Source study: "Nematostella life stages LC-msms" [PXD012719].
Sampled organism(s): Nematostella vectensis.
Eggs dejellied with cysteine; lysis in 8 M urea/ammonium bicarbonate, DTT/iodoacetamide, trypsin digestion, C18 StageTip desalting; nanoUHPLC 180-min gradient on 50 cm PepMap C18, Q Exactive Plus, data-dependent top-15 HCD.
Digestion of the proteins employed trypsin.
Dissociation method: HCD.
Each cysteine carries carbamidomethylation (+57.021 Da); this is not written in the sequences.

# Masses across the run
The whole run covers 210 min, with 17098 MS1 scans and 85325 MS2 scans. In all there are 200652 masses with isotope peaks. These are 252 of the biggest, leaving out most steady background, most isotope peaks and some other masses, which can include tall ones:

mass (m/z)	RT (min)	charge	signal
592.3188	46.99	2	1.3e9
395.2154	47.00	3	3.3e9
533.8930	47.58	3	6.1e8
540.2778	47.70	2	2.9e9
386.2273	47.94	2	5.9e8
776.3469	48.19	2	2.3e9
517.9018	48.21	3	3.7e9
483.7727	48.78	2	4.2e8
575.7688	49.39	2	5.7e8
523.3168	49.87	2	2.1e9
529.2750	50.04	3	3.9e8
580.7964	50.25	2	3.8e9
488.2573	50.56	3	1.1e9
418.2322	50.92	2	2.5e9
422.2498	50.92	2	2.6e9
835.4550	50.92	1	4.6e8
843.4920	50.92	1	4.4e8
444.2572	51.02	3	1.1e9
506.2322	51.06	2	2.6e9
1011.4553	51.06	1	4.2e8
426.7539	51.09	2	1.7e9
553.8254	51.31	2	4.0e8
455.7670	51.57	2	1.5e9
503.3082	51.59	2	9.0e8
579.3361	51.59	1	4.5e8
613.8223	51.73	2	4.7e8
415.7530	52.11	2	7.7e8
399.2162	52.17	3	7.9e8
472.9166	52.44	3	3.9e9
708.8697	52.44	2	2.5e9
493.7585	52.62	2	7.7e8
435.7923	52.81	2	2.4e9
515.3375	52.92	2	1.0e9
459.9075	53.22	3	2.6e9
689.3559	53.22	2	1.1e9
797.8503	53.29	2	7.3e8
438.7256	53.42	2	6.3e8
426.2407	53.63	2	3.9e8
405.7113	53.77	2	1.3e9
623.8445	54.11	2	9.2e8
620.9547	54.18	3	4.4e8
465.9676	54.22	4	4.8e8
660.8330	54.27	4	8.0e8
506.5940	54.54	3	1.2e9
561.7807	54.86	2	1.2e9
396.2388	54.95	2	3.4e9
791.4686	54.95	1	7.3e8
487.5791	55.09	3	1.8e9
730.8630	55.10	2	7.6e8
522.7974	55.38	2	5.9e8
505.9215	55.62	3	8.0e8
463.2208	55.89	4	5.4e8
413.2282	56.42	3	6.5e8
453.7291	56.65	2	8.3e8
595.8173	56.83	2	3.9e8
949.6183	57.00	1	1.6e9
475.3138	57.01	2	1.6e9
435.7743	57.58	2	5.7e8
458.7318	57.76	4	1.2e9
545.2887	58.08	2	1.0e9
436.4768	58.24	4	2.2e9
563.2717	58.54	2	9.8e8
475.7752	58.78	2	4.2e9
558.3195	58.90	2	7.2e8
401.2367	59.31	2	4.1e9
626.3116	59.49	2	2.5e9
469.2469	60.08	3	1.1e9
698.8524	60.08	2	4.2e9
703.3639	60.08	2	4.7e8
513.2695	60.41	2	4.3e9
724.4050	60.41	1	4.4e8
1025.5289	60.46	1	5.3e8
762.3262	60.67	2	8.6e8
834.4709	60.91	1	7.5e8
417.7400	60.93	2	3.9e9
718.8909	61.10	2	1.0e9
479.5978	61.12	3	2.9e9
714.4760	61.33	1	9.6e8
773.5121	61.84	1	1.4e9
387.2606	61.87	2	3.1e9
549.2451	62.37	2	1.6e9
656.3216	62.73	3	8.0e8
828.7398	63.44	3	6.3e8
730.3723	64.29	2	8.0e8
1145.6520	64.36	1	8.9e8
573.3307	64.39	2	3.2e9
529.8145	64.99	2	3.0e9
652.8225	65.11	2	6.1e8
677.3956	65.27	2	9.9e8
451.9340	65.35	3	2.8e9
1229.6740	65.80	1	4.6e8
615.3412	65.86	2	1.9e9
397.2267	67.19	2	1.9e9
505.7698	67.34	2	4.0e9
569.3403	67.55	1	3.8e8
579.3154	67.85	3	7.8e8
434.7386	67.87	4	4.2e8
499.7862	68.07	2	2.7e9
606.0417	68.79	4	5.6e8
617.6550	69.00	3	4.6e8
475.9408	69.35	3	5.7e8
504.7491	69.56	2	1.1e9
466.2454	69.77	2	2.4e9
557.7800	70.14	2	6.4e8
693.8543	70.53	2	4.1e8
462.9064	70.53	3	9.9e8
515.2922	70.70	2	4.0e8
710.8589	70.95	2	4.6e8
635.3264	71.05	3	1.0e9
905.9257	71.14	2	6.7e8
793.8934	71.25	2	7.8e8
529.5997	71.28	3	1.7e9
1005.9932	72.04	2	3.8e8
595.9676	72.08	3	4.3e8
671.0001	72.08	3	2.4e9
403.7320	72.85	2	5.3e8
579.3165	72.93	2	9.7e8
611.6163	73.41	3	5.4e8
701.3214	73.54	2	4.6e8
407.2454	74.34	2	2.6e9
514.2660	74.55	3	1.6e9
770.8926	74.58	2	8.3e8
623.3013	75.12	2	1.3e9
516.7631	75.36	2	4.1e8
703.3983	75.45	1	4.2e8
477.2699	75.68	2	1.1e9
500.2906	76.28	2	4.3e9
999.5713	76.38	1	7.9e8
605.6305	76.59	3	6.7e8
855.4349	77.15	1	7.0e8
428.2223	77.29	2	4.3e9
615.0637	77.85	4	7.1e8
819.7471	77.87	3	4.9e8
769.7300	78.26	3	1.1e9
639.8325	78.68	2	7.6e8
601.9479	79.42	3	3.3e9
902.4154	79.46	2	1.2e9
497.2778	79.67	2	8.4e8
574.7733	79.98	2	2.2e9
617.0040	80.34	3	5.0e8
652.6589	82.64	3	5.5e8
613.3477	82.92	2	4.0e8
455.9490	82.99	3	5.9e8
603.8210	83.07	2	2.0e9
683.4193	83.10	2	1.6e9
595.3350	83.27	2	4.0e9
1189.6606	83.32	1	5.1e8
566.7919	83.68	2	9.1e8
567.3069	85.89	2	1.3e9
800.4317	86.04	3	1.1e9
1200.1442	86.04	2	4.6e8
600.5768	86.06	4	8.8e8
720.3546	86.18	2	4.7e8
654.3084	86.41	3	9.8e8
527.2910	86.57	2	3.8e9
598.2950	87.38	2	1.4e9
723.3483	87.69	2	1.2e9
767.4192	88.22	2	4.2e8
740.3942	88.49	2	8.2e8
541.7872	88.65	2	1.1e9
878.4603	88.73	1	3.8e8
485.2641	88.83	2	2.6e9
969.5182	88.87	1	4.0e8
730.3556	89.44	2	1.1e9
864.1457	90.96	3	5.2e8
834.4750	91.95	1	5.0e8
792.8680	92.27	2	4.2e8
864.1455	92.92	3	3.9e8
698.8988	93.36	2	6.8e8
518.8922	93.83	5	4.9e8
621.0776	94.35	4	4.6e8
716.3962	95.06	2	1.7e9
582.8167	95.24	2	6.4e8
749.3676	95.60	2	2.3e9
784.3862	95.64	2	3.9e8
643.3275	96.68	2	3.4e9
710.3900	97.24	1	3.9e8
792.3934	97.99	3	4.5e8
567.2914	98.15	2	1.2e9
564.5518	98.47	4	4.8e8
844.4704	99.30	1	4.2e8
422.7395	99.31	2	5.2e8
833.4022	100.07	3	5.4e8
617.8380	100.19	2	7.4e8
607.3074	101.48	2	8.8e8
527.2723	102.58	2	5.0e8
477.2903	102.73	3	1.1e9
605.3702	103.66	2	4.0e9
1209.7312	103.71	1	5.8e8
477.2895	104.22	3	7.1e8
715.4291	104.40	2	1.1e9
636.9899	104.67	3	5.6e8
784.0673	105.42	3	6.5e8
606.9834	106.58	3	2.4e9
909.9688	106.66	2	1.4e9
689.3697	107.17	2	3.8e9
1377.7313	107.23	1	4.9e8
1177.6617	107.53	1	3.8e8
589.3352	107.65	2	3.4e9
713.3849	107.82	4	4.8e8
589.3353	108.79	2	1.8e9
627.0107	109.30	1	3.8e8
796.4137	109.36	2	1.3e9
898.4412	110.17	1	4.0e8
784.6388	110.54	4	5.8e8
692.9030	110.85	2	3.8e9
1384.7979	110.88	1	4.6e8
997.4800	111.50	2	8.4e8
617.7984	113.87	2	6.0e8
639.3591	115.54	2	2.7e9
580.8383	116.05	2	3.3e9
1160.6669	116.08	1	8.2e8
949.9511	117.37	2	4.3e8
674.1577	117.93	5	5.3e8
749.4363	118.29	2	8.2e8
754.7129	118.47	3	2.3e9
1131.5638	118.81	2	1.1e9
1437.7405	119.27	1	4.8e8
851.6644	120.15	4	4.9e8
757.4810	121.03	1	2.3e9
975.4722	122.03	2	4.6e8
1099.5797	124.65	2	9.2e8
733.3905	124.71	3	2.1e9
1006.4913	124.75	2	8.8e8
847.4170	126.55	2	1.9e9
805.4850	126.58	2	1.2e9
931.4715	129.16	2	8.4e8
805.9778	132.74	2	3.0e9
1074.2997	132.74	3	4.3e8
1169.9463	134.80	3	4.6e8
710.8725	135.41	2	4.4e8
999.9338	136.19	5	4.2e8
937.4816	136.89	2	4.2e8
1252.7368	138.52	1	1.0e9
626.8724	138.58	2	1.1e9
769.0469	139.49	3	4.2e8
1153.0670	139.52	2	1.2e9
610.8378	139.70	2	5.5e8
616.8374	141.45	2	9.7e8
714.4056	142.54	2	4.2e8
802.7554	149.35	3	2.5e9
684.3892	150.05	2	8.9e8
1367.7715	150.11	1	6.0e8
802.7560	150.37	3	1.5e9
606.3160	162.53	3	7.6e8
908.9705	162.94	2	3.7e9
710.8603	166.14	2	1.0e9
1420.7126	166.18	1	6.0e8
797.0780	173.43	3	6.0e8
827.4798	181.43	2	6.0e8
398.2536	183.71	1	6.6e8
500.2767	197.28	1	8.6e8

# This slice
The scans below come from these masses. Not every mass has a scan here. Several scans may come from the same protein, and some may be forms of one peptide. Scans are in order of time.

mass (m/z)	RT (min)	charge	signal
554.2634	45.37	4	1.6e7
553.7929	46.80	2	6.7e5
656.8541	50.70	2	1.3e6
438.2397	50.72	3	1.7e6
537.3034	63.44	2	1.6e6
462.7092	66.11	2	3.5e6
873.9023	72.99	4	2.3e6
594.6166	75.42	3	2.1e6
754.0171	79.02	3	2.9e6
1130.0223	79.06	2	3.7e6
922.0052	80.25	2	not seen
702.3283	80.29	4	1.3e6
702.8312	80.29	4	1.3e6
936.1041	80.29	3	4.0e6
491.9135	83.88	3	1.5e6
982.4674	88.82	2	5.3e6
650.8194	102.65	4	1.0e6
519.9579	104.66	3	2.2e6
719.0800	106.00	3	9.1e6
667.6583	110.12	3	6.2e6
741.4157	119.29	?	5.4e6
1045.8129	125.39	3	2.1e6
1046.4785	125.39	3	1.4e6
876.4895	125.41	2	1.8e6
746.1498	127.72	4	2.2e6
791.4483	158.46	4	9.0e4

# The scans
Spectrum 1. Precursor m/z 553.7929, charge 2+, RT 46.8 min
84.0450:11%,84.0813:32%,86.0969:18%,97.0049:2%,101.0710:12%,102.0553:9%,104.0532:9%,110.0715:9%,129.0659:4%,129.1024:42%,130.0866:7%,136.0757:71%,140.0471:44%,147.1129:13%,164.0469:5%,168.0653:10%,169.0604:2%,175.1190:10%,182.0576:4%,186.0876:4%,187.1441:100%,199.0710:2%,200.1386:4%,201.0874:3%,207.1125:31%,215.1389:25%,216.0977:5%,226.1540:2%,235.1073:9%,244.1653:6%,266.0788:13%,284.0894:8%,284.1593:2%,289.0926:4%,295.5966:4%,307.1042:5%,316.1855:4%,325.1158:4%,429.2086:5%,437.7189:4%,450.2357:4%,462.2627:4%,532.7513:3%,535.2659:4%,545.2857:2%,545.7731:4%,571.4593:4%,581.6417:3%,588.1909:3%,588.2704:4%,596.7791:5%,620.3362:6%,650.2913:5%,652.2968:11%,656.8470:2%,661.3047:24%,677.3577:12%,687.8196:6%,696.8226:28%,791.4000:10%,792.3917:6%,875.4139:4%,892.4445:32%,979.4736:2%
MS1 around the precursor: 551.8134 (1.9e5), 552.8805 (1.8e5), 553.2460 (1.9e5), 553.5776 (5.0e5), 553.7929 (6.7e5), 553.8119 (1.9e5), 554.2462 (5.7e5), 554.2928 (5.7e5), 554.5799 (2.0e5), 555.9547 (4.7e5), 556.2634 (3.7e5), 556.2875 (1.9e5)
Proposed sequence: TITNGGTTSVR
Posterior probability: 0.99
Explained peaks: 86.0969 immonium L/I | 175.1190 y1 | 187.1441 a2 | 215.1389 b2 | 216.0977 internal GGT | 316.1855 b3 | 437.7189 y9-H2O(2+) | 462.2627 y4 | 545.2857 precursor-NH3(2+) | 620.3362 y6 | 677.3577 y7 | 791.4000 y8 | 875.4139 y9-NH3 | 892.4445 y9

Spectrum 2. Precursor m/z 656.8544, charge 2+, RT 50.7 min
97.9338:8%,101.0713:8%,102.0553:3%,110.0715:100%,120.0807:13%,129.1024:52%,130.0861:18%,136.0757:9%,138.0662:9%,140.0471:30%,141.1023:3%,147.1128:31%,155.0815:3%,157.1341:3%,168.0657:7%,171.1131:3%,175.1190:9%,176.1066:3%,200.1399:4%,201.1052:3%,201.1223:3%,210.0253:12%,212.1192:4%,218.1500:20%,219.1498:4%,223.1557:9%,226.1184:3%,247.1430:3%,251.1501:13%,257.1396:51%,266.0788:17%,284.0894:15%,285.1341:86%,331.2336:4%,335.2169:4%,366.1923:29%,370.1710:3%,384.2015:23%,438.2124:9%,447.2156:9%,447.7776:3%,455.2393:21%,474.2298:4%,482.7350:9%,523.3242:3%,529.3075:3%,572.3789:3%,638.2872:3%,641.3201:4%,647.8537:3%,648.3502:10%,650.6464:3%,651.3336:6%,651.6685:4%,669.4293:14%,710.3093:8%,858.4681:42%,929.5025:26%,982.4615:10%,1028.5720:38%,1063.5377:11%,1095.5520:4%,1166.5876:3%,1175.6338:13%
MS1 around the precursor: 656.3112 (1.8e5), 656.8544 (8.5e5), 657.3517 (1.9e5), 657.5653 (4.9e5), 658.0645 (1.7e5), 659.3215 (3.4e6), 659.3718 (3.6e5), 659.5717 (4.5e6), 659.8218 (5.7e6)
Proposed sequence: HFVAPNGTSAIAK
Posterior probability: 0.99
Explained peaks: 110.0715 immonium H | 120.0807 immonium F | 129.1024 y1-H2O | 130.0861 y1-NH3 | 147.1128 y1 | 171.1131 internal VA | 200.1399 y2-H2O | 201.1223 y2-NH3 | 218.1500 y2 | 219.1498 internal FV-CO | 247.1430 internal FV | 257.1396 a2 | 285.1341 b2 | 331.2336 y3 | 366.1923 b3-H2O | 370.1710 internal PNGT | 384.2015 b3 | 447.2156 b9-H2O(2+) | 455.2393 b4 | 482.7350 b10-H2O(2+) | 647.8537 precursor-H2O(2+) | 858.4681 y9 | 929.5025 y10 | 982.4615 b10 | 1028.5720 y11 | 1095.5520 b11 | 1166.5876 b12 | 1175.6338 y12

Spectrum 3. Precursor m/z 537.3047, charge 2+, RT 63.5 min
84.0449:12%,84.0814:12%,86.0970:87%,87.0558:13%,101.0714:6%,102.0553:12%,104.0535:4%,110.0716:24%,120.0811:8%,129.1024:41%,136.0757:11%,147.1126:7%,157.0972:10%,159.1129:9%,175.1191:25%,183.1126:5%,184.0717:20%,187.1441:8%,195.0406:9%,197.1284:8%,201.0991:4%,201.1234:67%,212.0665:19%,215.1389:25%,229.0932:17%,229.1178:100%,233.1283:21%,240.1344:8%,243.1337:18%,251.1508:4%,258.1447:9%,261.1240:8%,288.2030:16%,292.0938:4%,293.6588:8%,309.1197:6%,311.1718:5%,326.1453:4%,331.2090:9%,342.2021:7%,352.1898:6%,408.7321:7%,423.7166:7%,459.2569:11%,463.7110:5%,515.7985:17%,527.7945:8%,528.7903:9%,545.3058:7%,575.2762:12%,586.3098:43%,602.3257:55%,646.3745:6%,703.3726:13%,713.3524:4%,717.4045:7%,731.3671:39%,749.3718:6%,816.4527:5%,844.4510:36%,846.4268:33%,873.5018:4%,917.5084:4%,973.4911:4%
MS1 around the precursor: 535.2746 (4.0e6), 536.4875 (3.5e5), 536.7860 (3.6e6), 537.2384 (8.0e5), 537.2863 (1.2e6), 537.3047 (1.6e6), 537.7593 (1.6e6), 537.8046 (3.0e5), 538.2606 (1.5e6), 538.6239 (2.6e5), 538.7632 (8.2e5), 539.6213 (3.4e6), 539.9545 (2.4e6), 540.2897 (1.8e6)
Proposed sequence: no peptide assigned

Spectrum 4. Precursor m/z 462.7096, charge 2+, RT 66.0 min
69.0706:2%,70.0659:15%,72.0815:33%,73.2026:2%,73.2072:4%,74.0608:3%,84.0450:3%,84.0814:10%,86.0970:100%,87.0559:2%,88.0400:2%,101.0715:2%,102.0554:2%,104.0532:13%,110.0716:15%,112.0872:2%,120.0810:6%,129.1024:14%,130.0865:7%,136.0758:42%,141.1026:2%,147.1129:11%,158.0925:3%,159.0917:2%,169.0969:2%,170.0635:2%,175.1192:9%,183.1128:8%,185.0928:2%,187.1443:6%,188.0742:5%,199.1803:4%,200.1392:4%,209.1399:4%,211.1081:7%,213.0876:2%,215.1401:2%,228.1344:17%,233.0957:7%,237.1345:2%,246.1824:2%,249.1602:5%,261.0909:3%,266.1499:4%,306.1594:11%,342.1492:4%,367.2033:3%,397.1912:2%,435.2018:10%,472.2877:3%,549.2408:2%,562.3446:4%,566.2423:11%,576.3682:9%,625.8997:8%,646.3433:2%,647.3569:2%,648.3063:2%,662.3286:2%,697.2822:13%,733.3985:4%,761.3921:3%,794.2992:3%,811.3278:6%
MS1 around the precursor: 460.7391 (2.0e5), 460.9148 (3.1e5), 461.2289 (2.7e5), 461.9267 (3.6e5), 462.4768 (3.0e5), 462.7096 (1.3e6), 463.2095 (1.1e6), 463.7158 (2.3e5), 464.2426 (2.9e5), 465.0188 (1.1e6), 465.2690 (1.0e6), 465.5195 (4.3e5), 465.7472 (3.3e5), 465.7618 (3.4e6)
Proposed sequence: LNMMEMR
Posterior probability: 0.99
Explained peaks: 84.0450 immonium E-H2O | 86.0970 immonium L/I | 87.0559 immonium N | 102.0554 immonium E | 104.0532 immonium M | 112.0872 immonium R-NH3 | 158.0925 y1-NH3 | 175.1192 y1 | 200.1392 a2 | 211.1081 b2-NH3 | 228.1344 b2 | 233.0957 internal ME-CO | 261.0909 internal ME | 306.1594 y2 | 342.1492 b3-NH3 | 435.2018 y3 | 566.2423 y4 | 697.2822 y5 | 794.2992 y6-NH3 | 811.3278 y6

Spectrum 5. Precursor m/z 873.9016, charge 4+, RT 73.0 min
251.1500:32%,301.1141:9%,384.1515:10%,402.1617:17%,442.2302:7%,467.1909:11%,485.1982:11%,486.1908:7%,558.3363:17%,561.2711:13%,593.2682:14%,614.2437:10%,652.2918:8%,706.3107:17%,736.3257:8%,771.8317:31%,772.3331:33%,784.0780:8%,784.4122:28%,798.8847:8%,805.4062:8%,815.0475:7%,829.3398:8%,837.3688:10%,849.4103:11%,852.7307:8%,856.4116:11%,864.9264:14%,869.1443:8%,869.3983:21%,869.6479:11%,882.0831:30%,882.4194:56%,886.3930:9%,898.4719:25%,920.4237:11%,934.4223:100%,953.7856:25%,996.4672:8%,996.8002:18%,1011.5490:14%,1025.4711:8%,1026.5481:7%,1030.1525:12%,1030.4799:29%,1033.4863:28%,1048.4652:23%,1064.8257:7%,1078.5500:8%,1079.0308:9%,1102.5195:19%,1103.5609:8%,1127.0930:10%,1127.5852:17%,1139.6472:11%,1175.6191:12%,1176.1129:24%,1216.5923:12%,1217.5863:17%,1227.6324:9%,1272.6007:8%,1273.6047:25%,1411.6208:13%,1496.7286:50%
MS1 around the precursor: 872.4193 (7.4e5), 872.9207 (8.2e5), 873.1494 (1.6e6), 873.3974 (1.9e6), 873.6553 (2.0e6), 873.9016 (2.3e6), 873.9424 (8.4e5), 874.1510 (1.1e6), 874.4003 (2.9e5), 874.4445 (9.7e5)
Proposed sequence: DANTTEVDPDTKHPVVIDMPEHNPGQMGGTMR at M+3
Posterior probability: 0.90
Explained peaks: 301.1141 b3 | 384.1515 b4-H2O | 402.1617 b4 | 442.2302 internal PDTK | 485.1982 b5-H2O | 486.1908 b5-NH3 | 593.2682 y11(2+) | 614.2437 b6-H2O | 652.2918 y6 | 706.3107 y13(2+) | 771.8317 y14(2+) | 772.3331 y14(2+)+i | 829.3398 y15(2+) | 837.3688 y8 | 852.7307 b23(3+) | 882.0831 y24(3+) | 882.4194 y24(3+)+i | 920.4237 y25(3+) | 934.4223 y9 | 996.4672 y27(3+) | 996.8002 y27(3+)+i | 1030.1525 y28(3+) | 1030.4799 y28(3+)+i | 1033.4863 y19(2+) | 1048.4652 y10 | 1216.5923 y22(2+) | 1411.6208 y13

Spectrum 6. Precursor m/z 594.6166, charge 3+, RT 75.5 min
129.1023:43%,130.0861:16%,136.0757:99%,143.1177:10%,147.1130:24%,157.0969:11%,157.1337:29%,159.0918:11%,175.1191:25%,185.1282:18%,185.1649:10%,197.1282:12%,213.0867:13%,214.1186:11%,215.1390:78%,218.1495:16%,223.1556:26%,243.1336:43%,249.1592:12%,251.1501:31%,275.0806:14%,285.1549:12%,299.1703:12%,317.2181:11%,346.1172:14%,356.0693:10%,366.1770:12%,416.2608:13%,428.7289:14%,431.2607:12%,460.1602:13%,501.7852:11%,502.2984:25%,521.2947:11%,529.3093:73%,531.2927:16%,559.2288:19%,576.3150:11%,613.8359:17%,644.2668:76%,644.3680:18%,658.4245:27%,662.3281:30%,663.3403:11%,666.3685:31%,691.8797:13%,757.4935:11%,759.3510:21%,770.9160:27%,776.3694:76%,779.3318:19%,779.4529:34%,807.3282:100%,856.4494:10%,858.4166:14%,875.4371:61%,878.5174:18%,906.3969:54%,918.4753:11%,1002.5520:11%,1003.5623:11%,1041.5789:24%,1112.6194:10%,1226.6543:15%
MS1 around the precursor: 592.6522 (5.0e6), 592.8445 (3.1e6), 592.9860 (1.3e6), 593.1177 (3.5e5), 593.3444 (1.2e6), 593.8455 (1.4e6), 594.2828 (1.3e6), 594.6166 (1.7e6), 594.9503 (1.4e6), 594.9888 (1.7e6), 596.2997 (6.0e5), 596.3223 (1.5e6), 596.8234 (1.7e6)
Proposed sequence: HIDYDYVVNCANVAK at M+1
Posterior probability: 0.99
Explained peaks: 129.1023 y1-H2O | 130.0861 y1-NH3 | 136.0757 immonium Y | 147.1130 y1 | 214.1186 internal VN | 218.1495 y2 | 223.1556 a2 | 251.1501 b2 | 275.0806 internal NC | 285.1549 internal ANV | 317.2181 y3 | 346.1172 internal NCA | 366.1770 b3 | 431.2607 y4 | 460.1602 internal NCAN | 502.2984 y5 | 644.2668 b5 | 662.3281 y6 | 759.3510 y7-NH3 | 776.3694 y7 | 779.3318 a6 | 807.3282 b6 | 858.4166 y8-NH3 | 875.4371 y8 | 906.3969 b7

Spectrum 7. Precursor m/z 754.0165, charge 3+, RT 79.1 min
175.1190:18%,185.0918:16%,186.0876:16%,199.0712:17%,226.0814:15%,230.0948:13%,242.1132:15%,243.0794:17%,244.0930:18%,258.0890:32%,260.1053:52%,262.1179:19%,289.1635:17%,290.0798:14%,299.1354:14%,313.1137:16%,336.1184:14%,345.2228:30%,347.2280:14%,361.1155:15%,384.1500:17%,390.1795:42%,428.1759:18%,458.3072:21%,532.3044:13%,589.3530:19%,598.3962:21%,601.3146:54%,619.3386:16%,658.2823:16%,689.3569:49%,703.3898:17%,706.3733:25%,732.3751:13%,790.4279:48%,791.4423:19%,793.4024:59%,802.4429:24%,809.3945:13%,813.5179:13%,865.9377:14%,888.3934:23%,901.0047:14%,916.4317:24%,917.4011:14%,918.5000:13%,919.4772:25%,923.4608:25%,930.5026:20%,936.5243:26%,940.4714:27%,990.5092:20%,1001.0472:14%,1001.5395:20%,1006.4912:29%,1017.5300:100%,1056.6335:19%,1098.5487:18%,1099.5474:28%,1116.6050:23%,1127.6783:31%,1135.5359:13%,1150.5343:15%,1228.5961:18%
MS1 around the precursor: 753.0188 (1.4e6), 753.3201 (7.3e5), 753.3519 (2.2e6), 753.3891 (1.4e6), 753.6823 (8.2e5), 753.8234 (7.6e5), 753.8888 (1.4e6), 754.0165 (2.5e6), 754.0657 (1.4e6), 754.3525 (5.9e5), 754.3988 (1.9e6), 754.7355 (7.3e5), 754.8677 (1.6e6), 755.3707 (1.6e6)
Proposed sequence: [Carbamyl]-AANEGVSHSTQESESNMLGLR
Posterior probability: 0.85
Also possible: something unlisted - 0.15
Explained peaks: 175.1190 y1 | 186.0876 b2 | 345.2228 y3 | 458.3072 y4 | 589.3530 y5 | 703.3898 y6 | 790.4279 y7 | 916.4317 y17(2+) | 919.4772 y8 | 1006.4912 y9 | 1135.5359 y10

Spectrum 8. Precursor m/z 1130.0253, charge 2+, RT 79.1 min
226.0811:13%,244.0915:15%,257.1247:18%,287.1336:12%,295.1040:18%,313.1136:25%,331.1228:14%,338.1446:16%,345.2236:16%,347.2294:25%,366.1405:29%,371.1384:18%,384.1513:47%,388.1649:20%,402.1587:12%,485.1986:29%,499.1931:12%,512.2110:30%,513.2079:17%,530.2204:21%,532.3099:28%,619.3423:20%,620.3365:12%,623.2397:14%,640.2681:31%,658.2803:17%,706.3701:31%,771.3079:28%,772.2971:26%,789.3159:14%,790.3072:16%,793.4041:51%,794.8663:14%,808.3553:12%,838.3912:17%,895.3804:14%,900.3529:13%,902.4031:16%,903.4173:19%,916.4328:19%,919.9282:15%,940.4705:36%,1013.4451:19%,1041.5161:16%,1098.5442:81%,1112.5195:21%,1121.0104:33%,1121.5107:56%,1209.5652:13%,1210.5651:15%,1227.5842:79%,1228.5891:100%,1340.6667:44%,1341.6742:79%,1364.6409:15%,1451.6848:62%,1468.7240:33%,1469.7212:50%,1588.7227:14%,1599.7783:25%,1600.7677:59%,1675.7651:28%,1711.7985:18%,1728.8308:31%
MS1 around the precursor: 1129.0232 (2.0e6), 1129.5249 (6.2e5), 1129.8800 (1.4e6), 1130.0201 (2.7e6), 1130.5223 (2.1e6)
Proposed sequence: [Acetyl]-AANEGVSHSTQESESNMLGLR
Posterior probability: 0.90
Explained peaks: 345.2236 y3 | 485.1986 b5 | 794.8663 y14(2+) | 808.3553 b8 | 838.3912 y15(2+) | 895.3804 b9 | 916.4328 y17(2+) | 1121.0104 precursor-H2O(2+) | 1121.5107 precursor-NH3(2+) | 1364.6409 y12 | 1451.6848 y13 | 1588.7227 y14 | 1675.7651 y15

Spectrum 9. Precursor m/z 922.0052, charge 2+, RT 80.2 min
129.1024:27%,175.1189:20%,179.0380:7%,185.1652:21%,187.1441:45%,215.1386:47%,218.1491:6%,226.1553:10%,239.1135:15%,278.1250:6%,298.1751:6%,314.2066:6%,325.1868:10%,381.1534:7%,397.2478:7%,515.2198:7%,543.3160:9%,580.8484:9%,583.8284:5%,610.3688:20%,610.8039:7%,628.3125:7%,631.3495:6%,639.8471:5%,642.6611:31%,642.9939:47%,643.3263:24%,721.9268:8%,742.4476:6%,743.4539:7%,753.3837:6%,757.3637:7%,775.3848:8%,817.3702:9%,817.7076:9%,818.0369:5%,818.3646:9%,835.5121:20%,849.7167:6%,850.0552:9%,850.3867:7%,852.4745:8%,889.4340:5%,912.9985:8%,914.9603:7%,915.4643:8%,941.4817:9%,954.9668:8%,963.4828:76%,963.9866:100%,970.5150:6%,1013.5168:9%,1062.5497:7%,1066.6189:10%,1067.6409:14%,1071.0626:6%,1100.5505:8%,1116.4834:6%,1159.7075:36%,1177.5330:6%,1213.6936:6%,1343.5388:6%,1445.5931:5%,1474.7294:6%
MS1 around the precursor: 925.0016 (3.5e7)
Proposed sequence: HTFELFPNLPKPTATK at M+2
Posterior probability: 0.70
Also possible: something unlisted - 0.30
Explained peaks: 129.1024 y1-H2O | 239.1135 b2 | 515.2198 b4 | 628.3125 b5 | 742.4476 y7 | 743.4539 y7+i | 753.3837 b13-NH3(2+) | 757.3637 b6-H2O | 775.3848 b6 | 852.4745 y15(2+) | 1066.6189 y10 | 1213.6936 y11

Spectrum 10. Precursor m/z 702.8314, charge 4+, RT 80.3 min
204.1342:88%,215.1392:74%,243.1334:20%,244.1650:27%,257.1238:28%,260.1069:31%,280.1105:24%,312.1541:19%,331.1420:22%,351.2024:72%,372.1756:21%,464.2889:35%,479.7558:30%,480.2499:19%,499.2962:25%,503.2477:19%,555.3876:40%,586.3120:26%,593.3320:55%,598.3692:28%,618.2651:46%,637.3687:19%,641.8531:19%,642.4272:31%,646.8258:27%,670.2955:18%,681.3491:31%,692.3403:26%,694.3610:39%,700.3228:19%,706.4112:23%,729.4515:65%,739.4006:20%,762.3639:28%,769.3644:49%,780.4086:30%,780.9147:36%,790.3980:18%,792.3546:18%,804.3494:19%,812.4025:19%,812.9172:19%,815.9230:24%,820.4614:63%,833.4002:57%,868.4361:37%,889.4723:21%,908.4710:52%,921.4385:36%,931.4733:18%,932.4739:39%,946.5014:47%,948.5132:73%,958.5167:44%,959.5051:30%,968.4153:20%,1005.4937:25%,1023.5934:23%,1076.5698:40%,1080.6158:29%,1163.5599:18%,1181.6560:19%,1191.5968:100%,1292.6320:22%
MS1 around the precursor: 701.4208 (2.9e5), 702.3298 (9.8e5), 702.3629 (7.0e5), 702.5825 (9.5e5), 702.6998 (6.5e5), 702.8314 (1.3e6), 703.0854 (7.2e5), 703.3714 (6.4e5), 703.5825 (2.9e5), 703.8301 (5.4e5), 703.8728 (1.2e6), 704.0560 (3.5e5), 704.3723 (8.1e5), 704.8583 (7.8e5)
Proposed sequence: MQAQNAIATMHNSTTMEGCSSPLVVK at M+2
Posterior probability: 0.85
Also possible: something unlisted - 0.15
Explained peaks: 260.1069 b2 | 331.1420 b3 | 555.3876 y5 | 642.4272 y6 | 729.4515 y7 | 792.3546 b15-NH3(2+) | 889.4723 y8 | 946.5014 y9

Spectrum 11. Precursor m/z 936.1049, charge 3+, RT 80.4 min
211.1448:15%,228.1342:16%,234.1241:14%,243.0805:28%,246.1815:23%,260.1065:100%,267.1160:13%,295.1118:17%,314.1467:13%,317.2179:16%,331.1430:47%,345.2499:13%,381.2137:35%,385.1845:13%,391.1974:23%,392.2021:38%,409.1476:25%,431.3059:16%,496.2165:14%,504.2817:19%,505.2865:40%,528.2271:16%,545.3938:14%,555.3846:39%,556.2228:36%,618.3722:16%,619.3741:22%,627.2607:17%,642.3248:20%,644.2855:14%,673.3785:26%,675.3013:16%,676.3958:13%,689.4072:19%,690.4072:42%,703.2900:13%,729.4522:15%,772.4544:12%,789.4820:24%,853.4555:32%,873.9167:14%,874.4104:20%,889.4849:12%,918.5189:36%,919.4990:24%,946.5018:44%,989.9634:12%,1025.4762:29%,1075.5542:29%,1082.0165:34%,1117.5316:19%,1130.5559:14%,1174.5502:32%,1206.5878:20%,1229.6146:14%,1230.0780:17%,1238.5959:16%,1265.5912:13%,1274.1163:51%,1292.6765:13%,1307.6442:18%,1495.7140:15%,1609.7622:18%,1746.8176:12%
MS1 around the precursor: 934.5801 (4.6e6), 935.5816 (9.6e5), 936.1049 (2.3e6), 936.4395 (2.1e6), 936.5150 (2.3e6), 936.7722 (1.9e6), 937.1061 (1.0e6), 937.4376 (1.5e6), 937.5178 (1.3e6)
Proposed sequence: MQAQNAIATMHNSTTMEGCSSPLVVK
Posterior probability: 0.99
Explained peaks: 211.1448 internal PL | 243.0805 b2-NH3 | 246.1815 y2 | 260.1065 b2 | 314.1467 internal AQN | 331.1430 b3 | 345.2499 y3 | 385.1845 internal AQNA | 555.3846 y5 | 556.2228 b5-NH3 | 627.2607 b6-NH3 | 644.2855 b6 | 729.4522 y7 | 873.9167 y16(2+) | 889.4849 y8 | 946.5018 y9 | 989.9634 y18(2+) | 1025.4762 y19(2+) | 1075.5542 y10 | 1082.0165 y20(2+) | 1117.5316 y21(2+) | 1174.5502 y22(2+) | 1206.5878 y11 | 1230.0780 y23-NH3(2+) | 1238.5959 y23(2+) | 1265.5912 y24-NH3(2+) | 1274.1163 y24(2+) | 1307.6442 y12 | 1495.7140 y14 | 1609.7622 y15 | 1746.8176 y16

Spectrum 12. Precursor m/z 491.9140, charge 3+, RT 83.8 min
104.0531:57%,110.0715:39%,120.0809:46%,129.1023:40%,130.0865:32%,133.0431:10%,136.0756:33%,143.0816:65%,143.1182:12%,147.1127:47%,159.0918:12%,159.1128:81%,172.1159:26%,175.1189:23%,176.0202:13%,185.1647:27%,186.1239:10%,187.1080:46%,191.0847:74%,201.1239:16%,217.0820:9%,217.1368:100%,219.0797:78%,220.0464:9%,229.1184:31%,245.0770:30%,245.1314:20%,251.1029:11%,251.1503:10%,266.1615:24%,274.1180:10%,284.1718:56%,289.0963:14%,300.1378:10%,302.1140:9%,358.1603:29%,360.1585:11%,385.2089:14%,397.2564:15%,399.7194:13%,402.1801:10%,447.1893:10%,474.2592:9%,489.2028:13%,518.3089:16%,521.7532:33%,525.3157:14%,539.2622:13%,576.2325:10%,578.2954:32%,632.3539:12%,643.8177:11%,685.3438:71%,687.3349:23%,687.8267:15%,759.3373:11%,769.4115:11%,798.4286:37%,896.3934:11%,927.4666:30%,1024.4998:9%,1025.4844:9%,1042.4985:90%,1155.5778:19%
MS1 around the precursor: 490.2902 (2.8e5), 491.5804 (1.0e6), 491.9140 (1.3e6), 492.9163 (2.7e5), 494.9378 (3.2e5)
Proposed sequence: VSMIDEICQLHK at M+1
Posterior probability: 0.99
Explained peaks: 104.0531 immonium M | 110.0715 immonium H | 129.1023 y1-H2O | 130.0865 y1-NH3 | 133.0431 immonium C(cam) | 147.1127 y1 | 159.1128 a2 | 187.1080 b2 | 191.0847 internal SM-CO | 201.1239 internal ID-CO | 217.0820 internal DE-CO | 217.1368 internal MI-CO | 219.0797 internal SM | 229.1184 internal ID | 245.0770 internal DE | 245.1314 internal MI | 251.1503 internal LH | 266.1615 y2-H2O | 284.1718 y2 | 289.0963 internal CQ | 300.1378 b3-H2O | 358.1603 internal IDE | 360.1585 internal MID | 397.2564 y3 | 399.7194 y6(2+) | 402.1801 internal ICQ | 447.1893 internal SMID | 489.2028 internal MIDE | 521.7532 y8(2+) | 525.3157 y4 | 578.2954 y9(2+) | 643.8177 y10(2+) | 685.3438 y5 | 687.3349 y11(2+) | 798.4286 y6 | 927.4666 y7 | 1042.4985 y8 | 1155.5778 y9

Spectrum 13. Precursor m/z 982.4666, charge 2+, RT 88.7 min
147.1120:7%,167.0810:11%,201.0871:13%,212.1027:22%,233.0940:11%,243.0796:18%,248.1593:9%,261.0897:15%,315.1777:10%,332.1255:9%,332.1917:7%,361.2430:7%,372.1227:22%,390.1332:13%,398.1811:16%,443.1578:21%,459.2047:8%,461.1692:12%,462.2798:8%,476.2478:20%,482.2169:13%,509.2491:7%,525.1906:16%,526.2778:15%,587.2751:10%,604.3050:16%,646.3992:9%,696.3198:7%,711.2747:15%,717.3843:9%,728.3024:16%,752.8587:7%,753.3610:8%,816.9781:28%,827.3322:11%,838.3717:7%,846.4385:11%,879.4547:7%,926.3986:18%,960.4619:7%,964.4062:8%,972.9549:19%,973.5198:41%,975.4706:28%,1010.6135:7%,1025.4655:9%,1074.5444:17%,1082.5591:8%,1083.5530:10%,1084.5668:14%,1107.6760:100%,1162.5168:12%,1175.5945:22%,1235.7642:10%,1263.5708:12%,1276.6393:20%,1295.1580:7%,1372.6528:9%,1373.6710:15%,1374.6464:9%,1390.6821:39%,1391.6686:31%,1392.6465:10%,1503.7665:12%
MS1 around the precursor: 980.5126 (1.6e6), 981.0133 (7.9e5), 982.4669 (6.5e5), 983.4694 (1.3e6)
Proposed sequence: ELTDLGATHVVTEDFCR at M+1
Posterior probability: 0.90
Explained peaks: 459.2047 b4 | 482.2169 y3 | 696.3198 y12(2+) | 752.8587 y13(2+) | 753.3610 y13(2+)+i | 827.3322 y6 | 926.3986 y7 | 972.9549 precursor-H2O(2+) | 1025.4655 y8 | 1162.5168 y9 | 1263.5708 y10

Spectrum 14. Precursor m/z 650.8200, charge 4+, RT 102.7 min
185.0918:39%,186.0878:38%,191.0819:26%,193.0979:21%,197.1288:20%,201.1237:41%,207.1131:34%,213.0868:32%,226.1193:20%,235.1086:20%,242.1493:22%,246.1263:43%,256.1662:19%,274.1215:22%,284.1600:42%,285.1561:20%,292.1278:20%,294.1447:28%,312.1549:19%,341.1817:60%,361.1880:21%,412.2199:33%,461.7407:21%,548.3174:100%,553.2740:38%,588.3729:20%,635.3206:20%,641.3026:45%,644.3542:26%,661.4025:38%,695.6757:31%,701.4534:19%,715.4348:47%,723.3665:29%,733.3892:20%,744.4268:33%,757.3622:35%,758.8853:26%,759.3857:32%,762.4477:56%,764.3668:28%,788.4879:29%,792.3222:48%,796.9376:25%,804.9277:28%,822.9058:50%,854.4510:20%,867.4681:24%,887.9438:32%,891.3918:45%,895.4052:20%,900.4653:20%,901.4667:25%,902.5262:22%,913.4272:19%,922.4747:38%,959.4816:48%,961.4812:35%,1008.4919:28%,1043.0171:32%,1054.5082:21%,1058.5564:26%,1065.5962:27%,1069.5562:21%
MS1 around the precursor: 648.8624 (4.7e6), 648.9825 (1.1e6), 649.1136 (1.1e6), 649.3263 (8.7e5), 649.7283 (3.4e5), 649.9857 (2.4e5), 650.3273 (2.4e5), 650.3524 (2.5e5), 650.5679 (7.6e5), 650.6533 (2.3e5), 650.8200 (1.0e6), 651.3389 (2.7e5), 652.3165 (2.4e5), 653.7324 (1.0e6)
Proposed sequence: ETVGQYFTDKDVFFCTLGSTRK at M+1
Posterior probability: 0.90
Explained peaks: 213.0868 b2-H2O | 285.1561 internal VGQ | 312.1549 b3-H2O | 461.7407 y8(2+) | 548.3174 y5 | 661.4025 y6 | 695.6757 y17(3+) | 744.4268 y7-H2O | 757.3622 y19(3+) | 762.4477 y7 | 887.9438 y15(2+) | 922.4747 y8 | 961.4812 y16(2+) | 1043.0171 y17(2+) | 1069.5562 y9

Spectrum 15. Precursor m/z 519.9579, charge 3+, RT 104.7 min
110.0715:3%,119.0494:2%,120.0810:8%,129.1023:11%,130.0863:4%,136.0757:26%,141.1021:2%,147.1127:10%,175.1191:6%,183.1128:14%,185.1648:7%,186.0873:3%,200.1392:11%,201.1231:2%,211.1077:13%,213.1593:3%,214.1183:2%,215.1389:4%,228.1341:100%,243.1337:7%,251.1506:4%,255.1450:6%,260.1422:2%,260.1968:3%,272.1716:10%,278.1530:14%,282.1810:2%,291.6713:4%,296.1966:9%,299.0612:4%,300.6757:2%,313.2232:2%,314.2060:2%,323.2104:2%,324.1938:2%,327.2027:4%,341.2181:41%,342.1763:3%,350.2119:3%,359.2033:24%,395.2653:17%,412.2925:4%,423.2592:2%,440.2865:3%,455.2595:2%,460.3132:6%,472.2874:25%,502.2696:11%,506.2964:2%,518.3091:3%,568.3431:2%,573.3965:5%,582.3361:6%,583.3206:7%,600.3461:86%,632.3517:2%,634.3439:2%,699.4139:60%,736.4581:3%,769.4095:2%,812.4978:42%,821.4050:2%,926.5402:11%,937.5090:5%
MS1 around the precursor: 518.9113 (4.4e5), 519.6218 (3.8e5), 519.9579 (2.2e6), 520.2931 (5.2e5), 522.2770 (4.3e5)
Proposed sequence: YTKLEDAYLSLLK at M+1
Posterior probability: 0.90
Explained peaks: 129.1023 y1-H2O | 130.0863 y1-NH3 | 136.0757 immonium Y | 147.1127 y1 | 260.1968 y2 | 460.3132 y4 | 506.2964 b4 | 573.3965 y5 | 736.4581 y6 | 821.4050 b7

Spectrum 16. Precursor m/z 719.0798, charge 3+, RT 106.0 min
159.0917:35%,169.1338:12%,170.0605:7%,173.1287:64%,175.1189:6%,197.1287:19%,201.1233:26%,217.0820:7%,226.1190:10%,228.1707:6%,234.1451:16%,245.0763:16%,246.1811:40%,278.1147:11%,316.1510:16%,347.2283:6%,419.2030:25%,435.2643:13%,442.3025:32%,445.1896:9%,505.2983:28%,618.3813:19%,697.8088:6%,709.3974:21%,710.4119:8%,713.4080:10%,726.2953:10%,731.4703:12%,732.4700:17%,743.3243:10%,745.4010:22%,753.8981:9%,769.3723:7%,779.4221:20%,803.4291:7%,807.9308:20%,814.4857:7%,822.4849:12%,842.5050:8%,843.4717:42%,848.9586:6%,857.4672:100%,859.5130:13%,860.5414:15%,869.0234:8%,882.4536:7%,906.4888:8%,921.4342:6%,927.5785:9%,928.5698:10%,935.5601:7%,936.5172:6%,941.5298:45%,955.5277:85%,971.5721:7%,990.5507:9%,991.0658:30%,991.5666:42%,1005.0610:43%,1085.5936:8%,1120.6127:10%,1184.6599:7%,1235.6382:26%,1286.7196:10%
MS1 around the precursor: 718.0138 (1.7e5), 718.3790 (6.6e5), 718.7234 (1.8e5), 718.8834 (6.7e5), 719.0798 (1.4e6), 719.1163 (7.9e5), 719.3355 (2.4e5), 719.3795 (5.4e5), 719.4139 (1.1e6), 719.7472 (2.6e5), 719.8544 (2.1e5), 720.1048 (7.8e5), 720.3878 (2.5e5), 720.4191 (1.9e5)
Proposed sequence: RFDGVLGIIVTDRDGVPVVK
Posterior probability: 0.99
Explained peaks: 169.1338 internal VP-CO | 173.1287 y3(2+) | 197.1287 internal VP | 201.1233 internal VT | 217.0820 internal TD | 228.1707 y2-H2O | 246.1811 y2 | 316.1510 internal VTD | 419.2030 b3 | 435.2643 y8(2+) | 442.3025 y4 | 745.4010 b7 | 779.4221 b14(2+) | 807.9308 b15(2+) | 848.9586 b16-NH3(2+) | 857.4672 b16(2+) | 869.0234 y17(2+) | 955.5277 b18(2+) | 971.5721 b9 | 991.0658 y19-H2O(2+) | 991.5666 y19-H2O(2+)+i | 1005.0610 b19(2+) | 1085.5936 y10 | 1184.6599 y11 | 1286.7196 b12

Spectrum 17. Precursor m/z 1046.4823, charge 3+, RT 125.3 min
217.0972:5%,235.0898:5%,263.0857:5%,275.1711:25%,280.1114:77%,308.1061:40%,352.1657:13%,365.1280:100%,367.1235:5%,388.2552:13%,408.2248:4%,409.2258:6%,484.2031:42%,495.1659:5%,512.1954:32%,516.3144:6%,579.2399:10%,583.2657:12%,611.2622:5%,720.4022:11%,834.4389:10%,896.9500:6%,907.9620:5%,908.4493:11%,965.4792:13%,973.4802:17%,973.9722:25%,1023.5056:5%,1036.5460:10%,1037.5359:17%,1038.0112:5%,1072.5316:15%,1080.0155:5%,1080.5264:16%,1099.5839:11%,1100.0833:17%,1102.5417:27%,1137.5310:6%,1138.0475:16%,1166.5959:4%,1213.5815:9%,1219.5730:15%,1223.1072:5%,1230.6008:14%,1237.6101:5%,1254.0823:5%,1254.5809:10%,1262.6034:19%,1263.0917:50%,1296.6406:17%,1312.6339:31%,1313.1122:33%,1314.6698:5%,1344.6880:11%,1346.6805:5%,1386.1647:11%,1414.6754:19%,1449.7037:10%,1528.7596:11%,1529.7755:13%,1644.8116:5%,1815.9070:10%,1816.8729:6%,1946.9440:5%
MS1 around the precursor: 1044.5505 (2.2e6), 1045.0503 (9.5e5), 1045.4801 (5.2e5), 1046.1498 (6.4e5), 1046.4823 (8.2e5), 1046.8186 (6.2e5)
Proposed sequence: CFGFVSYDNVMSAQ[Deamidated]NAIQHMNGFQIGAK at M+2
Posterior probability: 0.45
Also possible: CFGFVSYDN[Deamidated]VMSAQNAIQHMNGFQIGAK at M+2 - 0.20; CFGFVSYDNVMSAQN[Deamidated]AIQHMNGFQIGAK at M+2 - 0.20; something unlisted - 0.15
Explained peaks under the best match: 275.1711 y3 | 280.1114 a2 | 308.1061 b2 | 352.1657 internal FGF | 365.1280 b3 | 388.2552 y4 | 484.2031 a4 | 512.1954 b4 | 516.3144 y5 | 583.2657 a5 | 611.2622 b5 | 720.4022 y7 | 834.4389 y8 | 908.4493 y17(2+) | 965.4792 y9 | 973.9722 y18(2+) | 1023.5056 y19(2+) | 1080.5264 y20(2+) | 1102.5417 y10 | 1138.0475 y21(2+) | 1213.5815 y11-NH3 | 1219.5730 y22(2+) | 1230.6008 y11 | 1254.0823 y23-H2O(2+) | 1254.5809 y23-NH3(2+) | 1263.0917 y23(2+) | 1312.6339 y24(2+) | 1386.1647 y25(2+) | 1414.6754 y26(2+) | 1528.7596 y14 | 1529.7755 y14+i | 1815.9070 y17 | 1946.9440 y18

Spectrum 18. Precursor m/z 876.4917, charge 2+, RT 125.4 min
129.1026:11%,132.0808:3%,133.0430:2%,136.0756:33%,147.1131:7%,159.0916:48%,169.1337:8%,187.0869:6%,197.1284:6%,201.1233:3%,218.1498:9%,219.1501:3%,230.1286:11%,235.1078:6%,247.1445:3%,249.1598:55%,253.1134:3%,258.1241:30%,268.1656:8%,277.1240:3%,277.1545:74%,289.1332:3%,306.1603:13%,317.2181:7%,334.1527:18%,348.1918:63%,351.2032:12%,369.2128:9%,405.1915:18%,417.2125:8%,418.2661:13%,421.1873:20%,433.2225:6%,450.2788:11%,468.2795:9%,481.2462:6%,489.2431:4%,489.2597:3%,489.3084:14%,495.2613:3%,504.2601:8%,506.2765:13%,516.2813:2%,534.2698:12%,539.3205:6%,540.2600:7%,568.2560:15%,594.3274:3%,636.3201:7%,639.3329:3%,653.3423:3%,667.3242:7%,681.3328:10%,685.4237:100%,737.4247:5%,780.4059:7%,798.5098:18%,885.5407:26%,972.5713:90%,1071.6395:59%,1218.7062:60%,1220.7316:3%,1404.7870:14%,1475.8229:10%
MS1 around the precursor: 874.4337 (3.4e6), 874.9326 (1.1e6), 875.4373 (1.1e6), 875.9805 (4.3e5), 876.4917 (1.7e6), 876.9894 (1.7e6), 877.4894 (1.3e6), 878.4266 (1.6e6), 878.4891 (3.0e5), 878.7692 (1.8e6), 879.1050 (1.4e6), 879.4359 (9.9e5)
Proposed sequence: IYAWFVSSIPVATVAK
Posterior probability: 0.99
Explained peaks: 129.1026 y1-H2O | 136.0756 immonium Y | 147.1131 y1 | 159.0916 immonium W | 169.1337 internal PV-CO | 197.1284 internal PV | 201.1233 y2-NH3 | 218.1498 y2 | 219.1501 internal FV-CO | 230.1286 internal AW-CO | 235.1078 internal YA | 247.1445 internal FV | 249.1598 a2 | 258.1241 internal AW | 268.1656 internal PVA | 277.1545 b2 | 306.1603 internal WF-CO | 317.2181 y3 | 334.1527 internal WF | 348.1918 b3 | 369.2128 internal PVAT | 405.1915 internal AWF | 418.2661 y4 | 421.1873 internal YAW | 433.2225 internal WFV | 468.2795 internal PVATV | 504.2601 internal AWFV | 506.2765 a4 | 534.2698 b4 | 539.3205 internal PVATVA | 568.2560 internal YAWF | 653.3423 a5 | 681.3328 b5 | 685.4237 y7 | 780.4059 b6 | 798.5098 y8 | 885.5407 y9 | 972.5713 y10 | 1071.6395 y11 | 1218.7062 y12 | 1404.7870 y13 | 1475.8229 y14

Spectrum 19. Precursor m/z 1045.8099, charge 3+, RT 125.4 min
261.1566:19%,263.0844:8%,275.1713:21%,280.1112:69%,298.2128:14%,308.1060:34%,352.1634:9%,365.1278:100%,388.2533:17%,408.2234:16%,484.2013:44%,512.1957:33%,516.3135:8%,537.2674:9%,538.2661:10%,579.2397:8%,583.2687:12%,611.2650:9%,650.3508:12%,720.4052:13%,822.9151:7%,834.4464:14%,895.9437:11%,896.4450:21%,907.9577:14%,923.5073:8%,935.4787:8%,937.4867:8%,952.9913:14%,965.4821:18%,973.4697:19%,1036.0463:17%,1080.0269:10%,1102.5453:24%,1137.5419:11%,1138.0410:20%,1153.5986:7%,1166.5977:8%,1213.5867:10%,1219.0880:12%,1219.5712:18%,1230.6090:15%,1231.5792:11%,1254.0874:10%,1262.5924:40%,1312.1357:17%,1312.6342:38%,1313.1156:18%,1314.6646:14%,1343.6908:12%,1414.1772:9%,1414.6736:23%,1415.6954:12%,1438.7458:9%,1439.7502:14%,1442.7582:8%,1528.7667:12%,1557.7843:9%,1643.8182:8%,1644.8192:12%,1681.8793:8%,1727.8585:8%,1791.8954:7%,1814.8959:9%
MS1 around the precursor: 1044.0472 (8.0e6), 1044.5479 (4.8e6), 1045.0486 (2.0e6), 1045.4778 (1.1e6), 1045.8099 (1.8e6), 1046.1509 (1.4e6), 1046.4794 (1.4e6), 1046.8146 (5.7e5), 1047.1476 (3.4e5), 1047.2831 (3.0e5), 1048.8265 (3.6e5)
Proposed sequence: CFGFVSYDNVMSAQNAIQHMNGFQIGAK at M+1
Posterior probability: 0.90
Explained peaks: 275.1713 y3 | 280.1112 a2 | 308.1060 b2 | 352.1634 internal FGF | 365.1278 b3 | 388.2533 y4 | 484.2013 a4 | 512.1957 b4 | 516.3135 y5 | 583.2687 a5 | 611.2650 b5 | 720.4052 y7 | 834.4464 y8 | 907.9577 y17(2+) | 965.4821 y9 | 973.4697 y18(2+) | 1080.0269 y20(2+) | 1102.5453 y10 | 1137.5419 y21(2+) | 1138.0410 y21(2+)+i | 1213.5867 y11-NH3 | 1230.6090 y11 | 1254.0874 y23-NH3(2+) | 1262.5924 y23(2+) | 1343.6908 y12 | 1414.1772 y26(2+) | 1414.6736 y26(2+)+i | 1528.7667 y14 | 1727.8585 y16 | 1814.8959 y17

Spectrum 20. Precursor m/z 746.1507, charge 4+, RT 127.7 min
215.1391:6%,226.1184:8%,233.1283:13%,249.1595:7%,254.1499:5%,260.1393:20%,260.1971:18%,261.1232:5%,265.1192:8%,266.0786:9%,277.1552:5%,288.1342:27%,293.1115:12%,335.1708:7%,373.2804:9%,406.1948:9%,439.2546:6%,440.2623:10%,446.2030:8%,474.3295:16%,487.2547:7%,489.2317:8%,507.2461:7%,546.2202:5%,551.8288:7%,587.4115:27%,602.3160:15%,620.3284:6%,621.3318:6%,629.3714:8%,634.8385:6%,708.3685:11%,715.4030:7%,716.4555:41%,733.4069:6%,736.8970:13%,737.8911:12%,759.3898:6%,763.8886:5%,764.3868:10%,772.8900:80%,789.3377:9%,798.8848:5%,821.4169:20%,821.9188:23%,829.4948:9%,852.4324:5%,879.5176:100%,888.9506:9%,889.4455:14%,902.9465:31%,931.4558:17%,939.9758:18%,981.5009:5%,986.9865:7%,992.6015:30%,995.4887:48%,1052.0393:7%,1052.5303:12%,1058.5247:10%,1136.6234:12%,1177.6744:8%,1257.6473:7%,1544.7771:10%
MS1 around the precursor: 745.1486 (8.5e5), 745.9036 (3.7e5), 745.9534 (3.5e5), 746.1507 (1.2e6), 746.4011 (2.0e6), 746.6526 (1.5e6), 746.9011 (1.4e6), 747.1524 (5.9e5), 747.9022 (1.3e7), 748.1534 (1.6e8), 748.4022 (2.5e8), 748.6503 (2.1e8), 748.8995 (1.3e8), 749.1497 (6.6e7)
Proposed sequence: TWEEKDLRPIFEPYGQIYELTILK
Posterior probability: 0.99
Explained peaks: 215.1391 internal LT | 233.1283 internal PY-CO | 249.1595 internal IY-CO | 260.1393 a2 | 260.1971 y2 | 261.1232 internal PY | 265.1192 internal YE-CO | 277.1552 internal IY | 288.1342 b2 | 293.1115 internal YE | 373.2804 y3 | 406.1948 internal IYE | 440.2623 y7(2+) | 446.2030 internal PYGQ | 474.3295 y4 | 487.2547 internal PIFE | 507.2461 internal YELT | 546.2202 b4 | 551.8288 y9-H2O(2+) | 587.4115 y5 | 634.8385 b10(2+) | 708.3685 b11(2+) | 716.4555 y6 | 763.8886 b12-H2O(2+) | 764.3868 b12-H2O(2+)+i | 772.8900 b12(2+) | 789.3377 b6 | 821.4169 b13(2+) | 821.9188 b13(2+)+i | 879.5176 y7 | 902.9465 b14(2+) | 931.4558 b15(2+) | 992.6015 y8 | 995.4887 b16(2+) | 1052.0393 b17(2+) | 1058.5247 b8 | 1177.6744 y10 | 1544.7771 b12

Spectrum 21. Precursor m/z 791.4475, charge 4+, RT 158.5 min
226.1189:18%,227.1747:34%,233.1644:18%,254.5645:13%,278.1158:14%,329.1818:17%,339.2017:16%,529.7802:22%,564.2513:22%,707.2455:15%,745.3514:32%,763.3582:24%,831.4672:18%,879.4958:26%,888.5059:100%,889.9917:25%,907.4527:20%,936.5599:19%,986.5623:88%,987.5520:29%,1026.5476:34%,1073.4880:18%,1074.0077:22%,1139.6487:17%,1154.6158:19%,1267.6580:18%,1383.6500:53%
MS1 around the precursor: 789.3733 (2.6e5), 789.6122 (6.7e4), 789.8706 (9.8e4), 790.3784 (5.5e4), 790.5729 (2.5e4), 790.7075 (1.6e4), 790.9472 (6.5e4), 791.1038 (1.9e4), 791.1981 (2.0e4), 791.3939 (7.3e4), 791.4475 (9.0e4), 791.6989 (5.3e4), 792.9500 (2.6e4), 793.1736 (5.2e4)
Proposed sequence: QSVFDSVIVTIPVPQILGLTGTIHDLAQAK at M+2
Posterior probability: 0.60
Also possible: something unlisted - 0.40
Explained peaks: 226.1189 internal PQ | 227.1747 internal IL | 329.1818 y3-NH3 | 339.2017 internal PQI | 745.3514 b7-H2O | 763.3582 b7 | 831.4672 y16-NH3(2+) | 879.4958 y17-H2O(2+) | 888.5059 y17(2+) | 986.5623 y19(2+) | 1154.6158 y11

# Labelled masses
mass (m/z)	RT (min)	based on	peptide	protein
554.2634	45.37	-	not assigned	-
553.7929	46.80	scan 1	TITNGGTTSVR	RRM domain-containing protein (A7T0E1)
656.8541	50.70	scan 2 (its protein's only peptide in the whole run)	HFVAPNGTSAIAK	Amine oxidase domain-containing protein (A7SGJ0) (rests on one peptide)
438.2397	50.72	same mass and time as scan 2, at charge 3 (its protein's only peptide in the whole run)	HFVAPNGTSAIAK	Amine oxidase domain-containing protein (A7SGJ0) (rests on one peptide)
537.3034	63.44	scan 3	not assigned	-
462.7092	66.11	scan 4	LNMMEMR	CTP synthase (A7RPD3)
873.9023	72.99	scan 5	DANTTEVDPDTKHPVVIDMPEHNPGQMGGTMR at M+3	CTP synthase (A7RPD3)
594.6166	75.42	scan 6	HIDYDYVVNCANVAK at M+1	Protein HTATIP2 (A7SF50)
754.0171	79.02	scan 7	[Carbamyl]-AANEGVSHSTQESESNMLGLR	Protein HTATIP2 (A7SF50)
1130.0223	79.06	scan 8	[Acetyl]-AANEGVSHSTQESESNMLGLR	Protein HTATIP2 (A7SF50)
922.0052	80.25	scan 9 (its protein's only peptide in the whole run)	HTFELFPNLPKPTATK at M+2 (uncertain)	Amine oxidase domain-containing protein (A7SGJ0), if the peptide is right (rests on one peptide)
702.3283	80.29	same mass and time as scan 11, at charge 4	MQAQNAIATMHNSTTMEGCSSPLVVK	RRM domain-containing protein (A7T0E1)
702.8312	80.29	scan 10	MQAQNAIATMHNSTTMEGCSSPLVVK at M+2	RRM domain-containing protein (A7T0E1)
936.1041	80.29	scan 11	MQAQNAIATMHNSTTMEGCSSPLVVK	RRM domain-containing protein (A7T0E1)
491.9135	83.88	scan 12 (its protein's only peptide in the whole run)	VSMIDEICQLHK at M+1	Enoyl-[acyl-carrier-protein] reductase, mitochondrial (A7RLW5) (rests on one peptide)
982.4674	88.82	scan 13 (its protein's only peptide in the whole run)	ELTDLGATHVVTEDFCR at M+1	Enoyl-[acyl-carrier-protein] reductase, mitochondrial (A7RLW5) (rests on one peptide)
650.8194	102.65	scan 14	ETVGQYFTDKDVFFCTLGSTRK at M+1	Protein HTATIP2 (A7SF50)
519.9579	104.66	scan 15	YTKLEDAYLSLLK at M+1	CTP synthase (A7RPD3)
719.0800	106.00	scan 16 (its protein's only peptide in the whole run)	RFDGVLGIIVTDRDGVPVVK	Late endosomal/lysosomal adaptor and MAPK and MTOR activator 3 (A7RQ93) (rests on one peptide)
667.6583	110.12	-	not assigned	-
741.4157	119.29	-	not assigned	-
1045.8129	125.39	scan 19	CFGFVSYDNVMSAQNAIQHMNGFQIGAK at M+1	RRM domain-containing protein (A7T0E1)
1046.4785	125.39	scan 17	CFGFVSYDNVMSAQ[Deamidated]NAIQHMNGFQIGAK at M+2 (uncertain)	RRM domain-containing protein (A7T0E1)
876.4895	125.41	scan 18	IYAWFVSSIPVATVAK	Protein HTATIP2 (A7SF50)
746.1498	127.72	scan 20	TWEEKDLRPIFEPYGQIYELTILK	RRM domain-containing protein (A7T0E1)
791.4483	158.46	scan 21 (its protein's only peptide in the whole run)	QSVFDSVIVTIPVPQILGLTGTIHDLAQAK at M+2 (uncertain)	Amine oxidase domain-containing protein (A7SGJ0), if the peptide is right (rests on one peptide)

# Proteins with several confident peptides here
- Scans 1, 10, 11, 17, 19 and 20: 4 peptides of RRM domain-containing protein (NEMVEDRAFT_v1g140278, A7T0E1). These scans cover residues 5-15, 30-53, 159-184 and 412-439 of its 455 residues.
- Scans 4, 5 and 15: 3 peptides of CTP synthase (NEMVEDRAFT_v1g239752, A7RPD3). These scans cover residues 240-246, 279-291 and 390-421 of its 563 residues.
- Scans 6, 7, 8, 14 and 18: 4 peptides of Protein HTATIP2 (NEMVEDRAFT_v1g244837, A7SF50). These scans cover residues 2-22, 89-110, 120-134 and 196-211 of its 248 residues.
- Scans 12 and 13: 2 peptides of Enoyl-[acyl-carrier-protein] reductase, mitochondrial (NEMVEDRAFT_v1g228294, A7RLW5). These scans cover residues 181-197 and 280-291 of its 329 residues.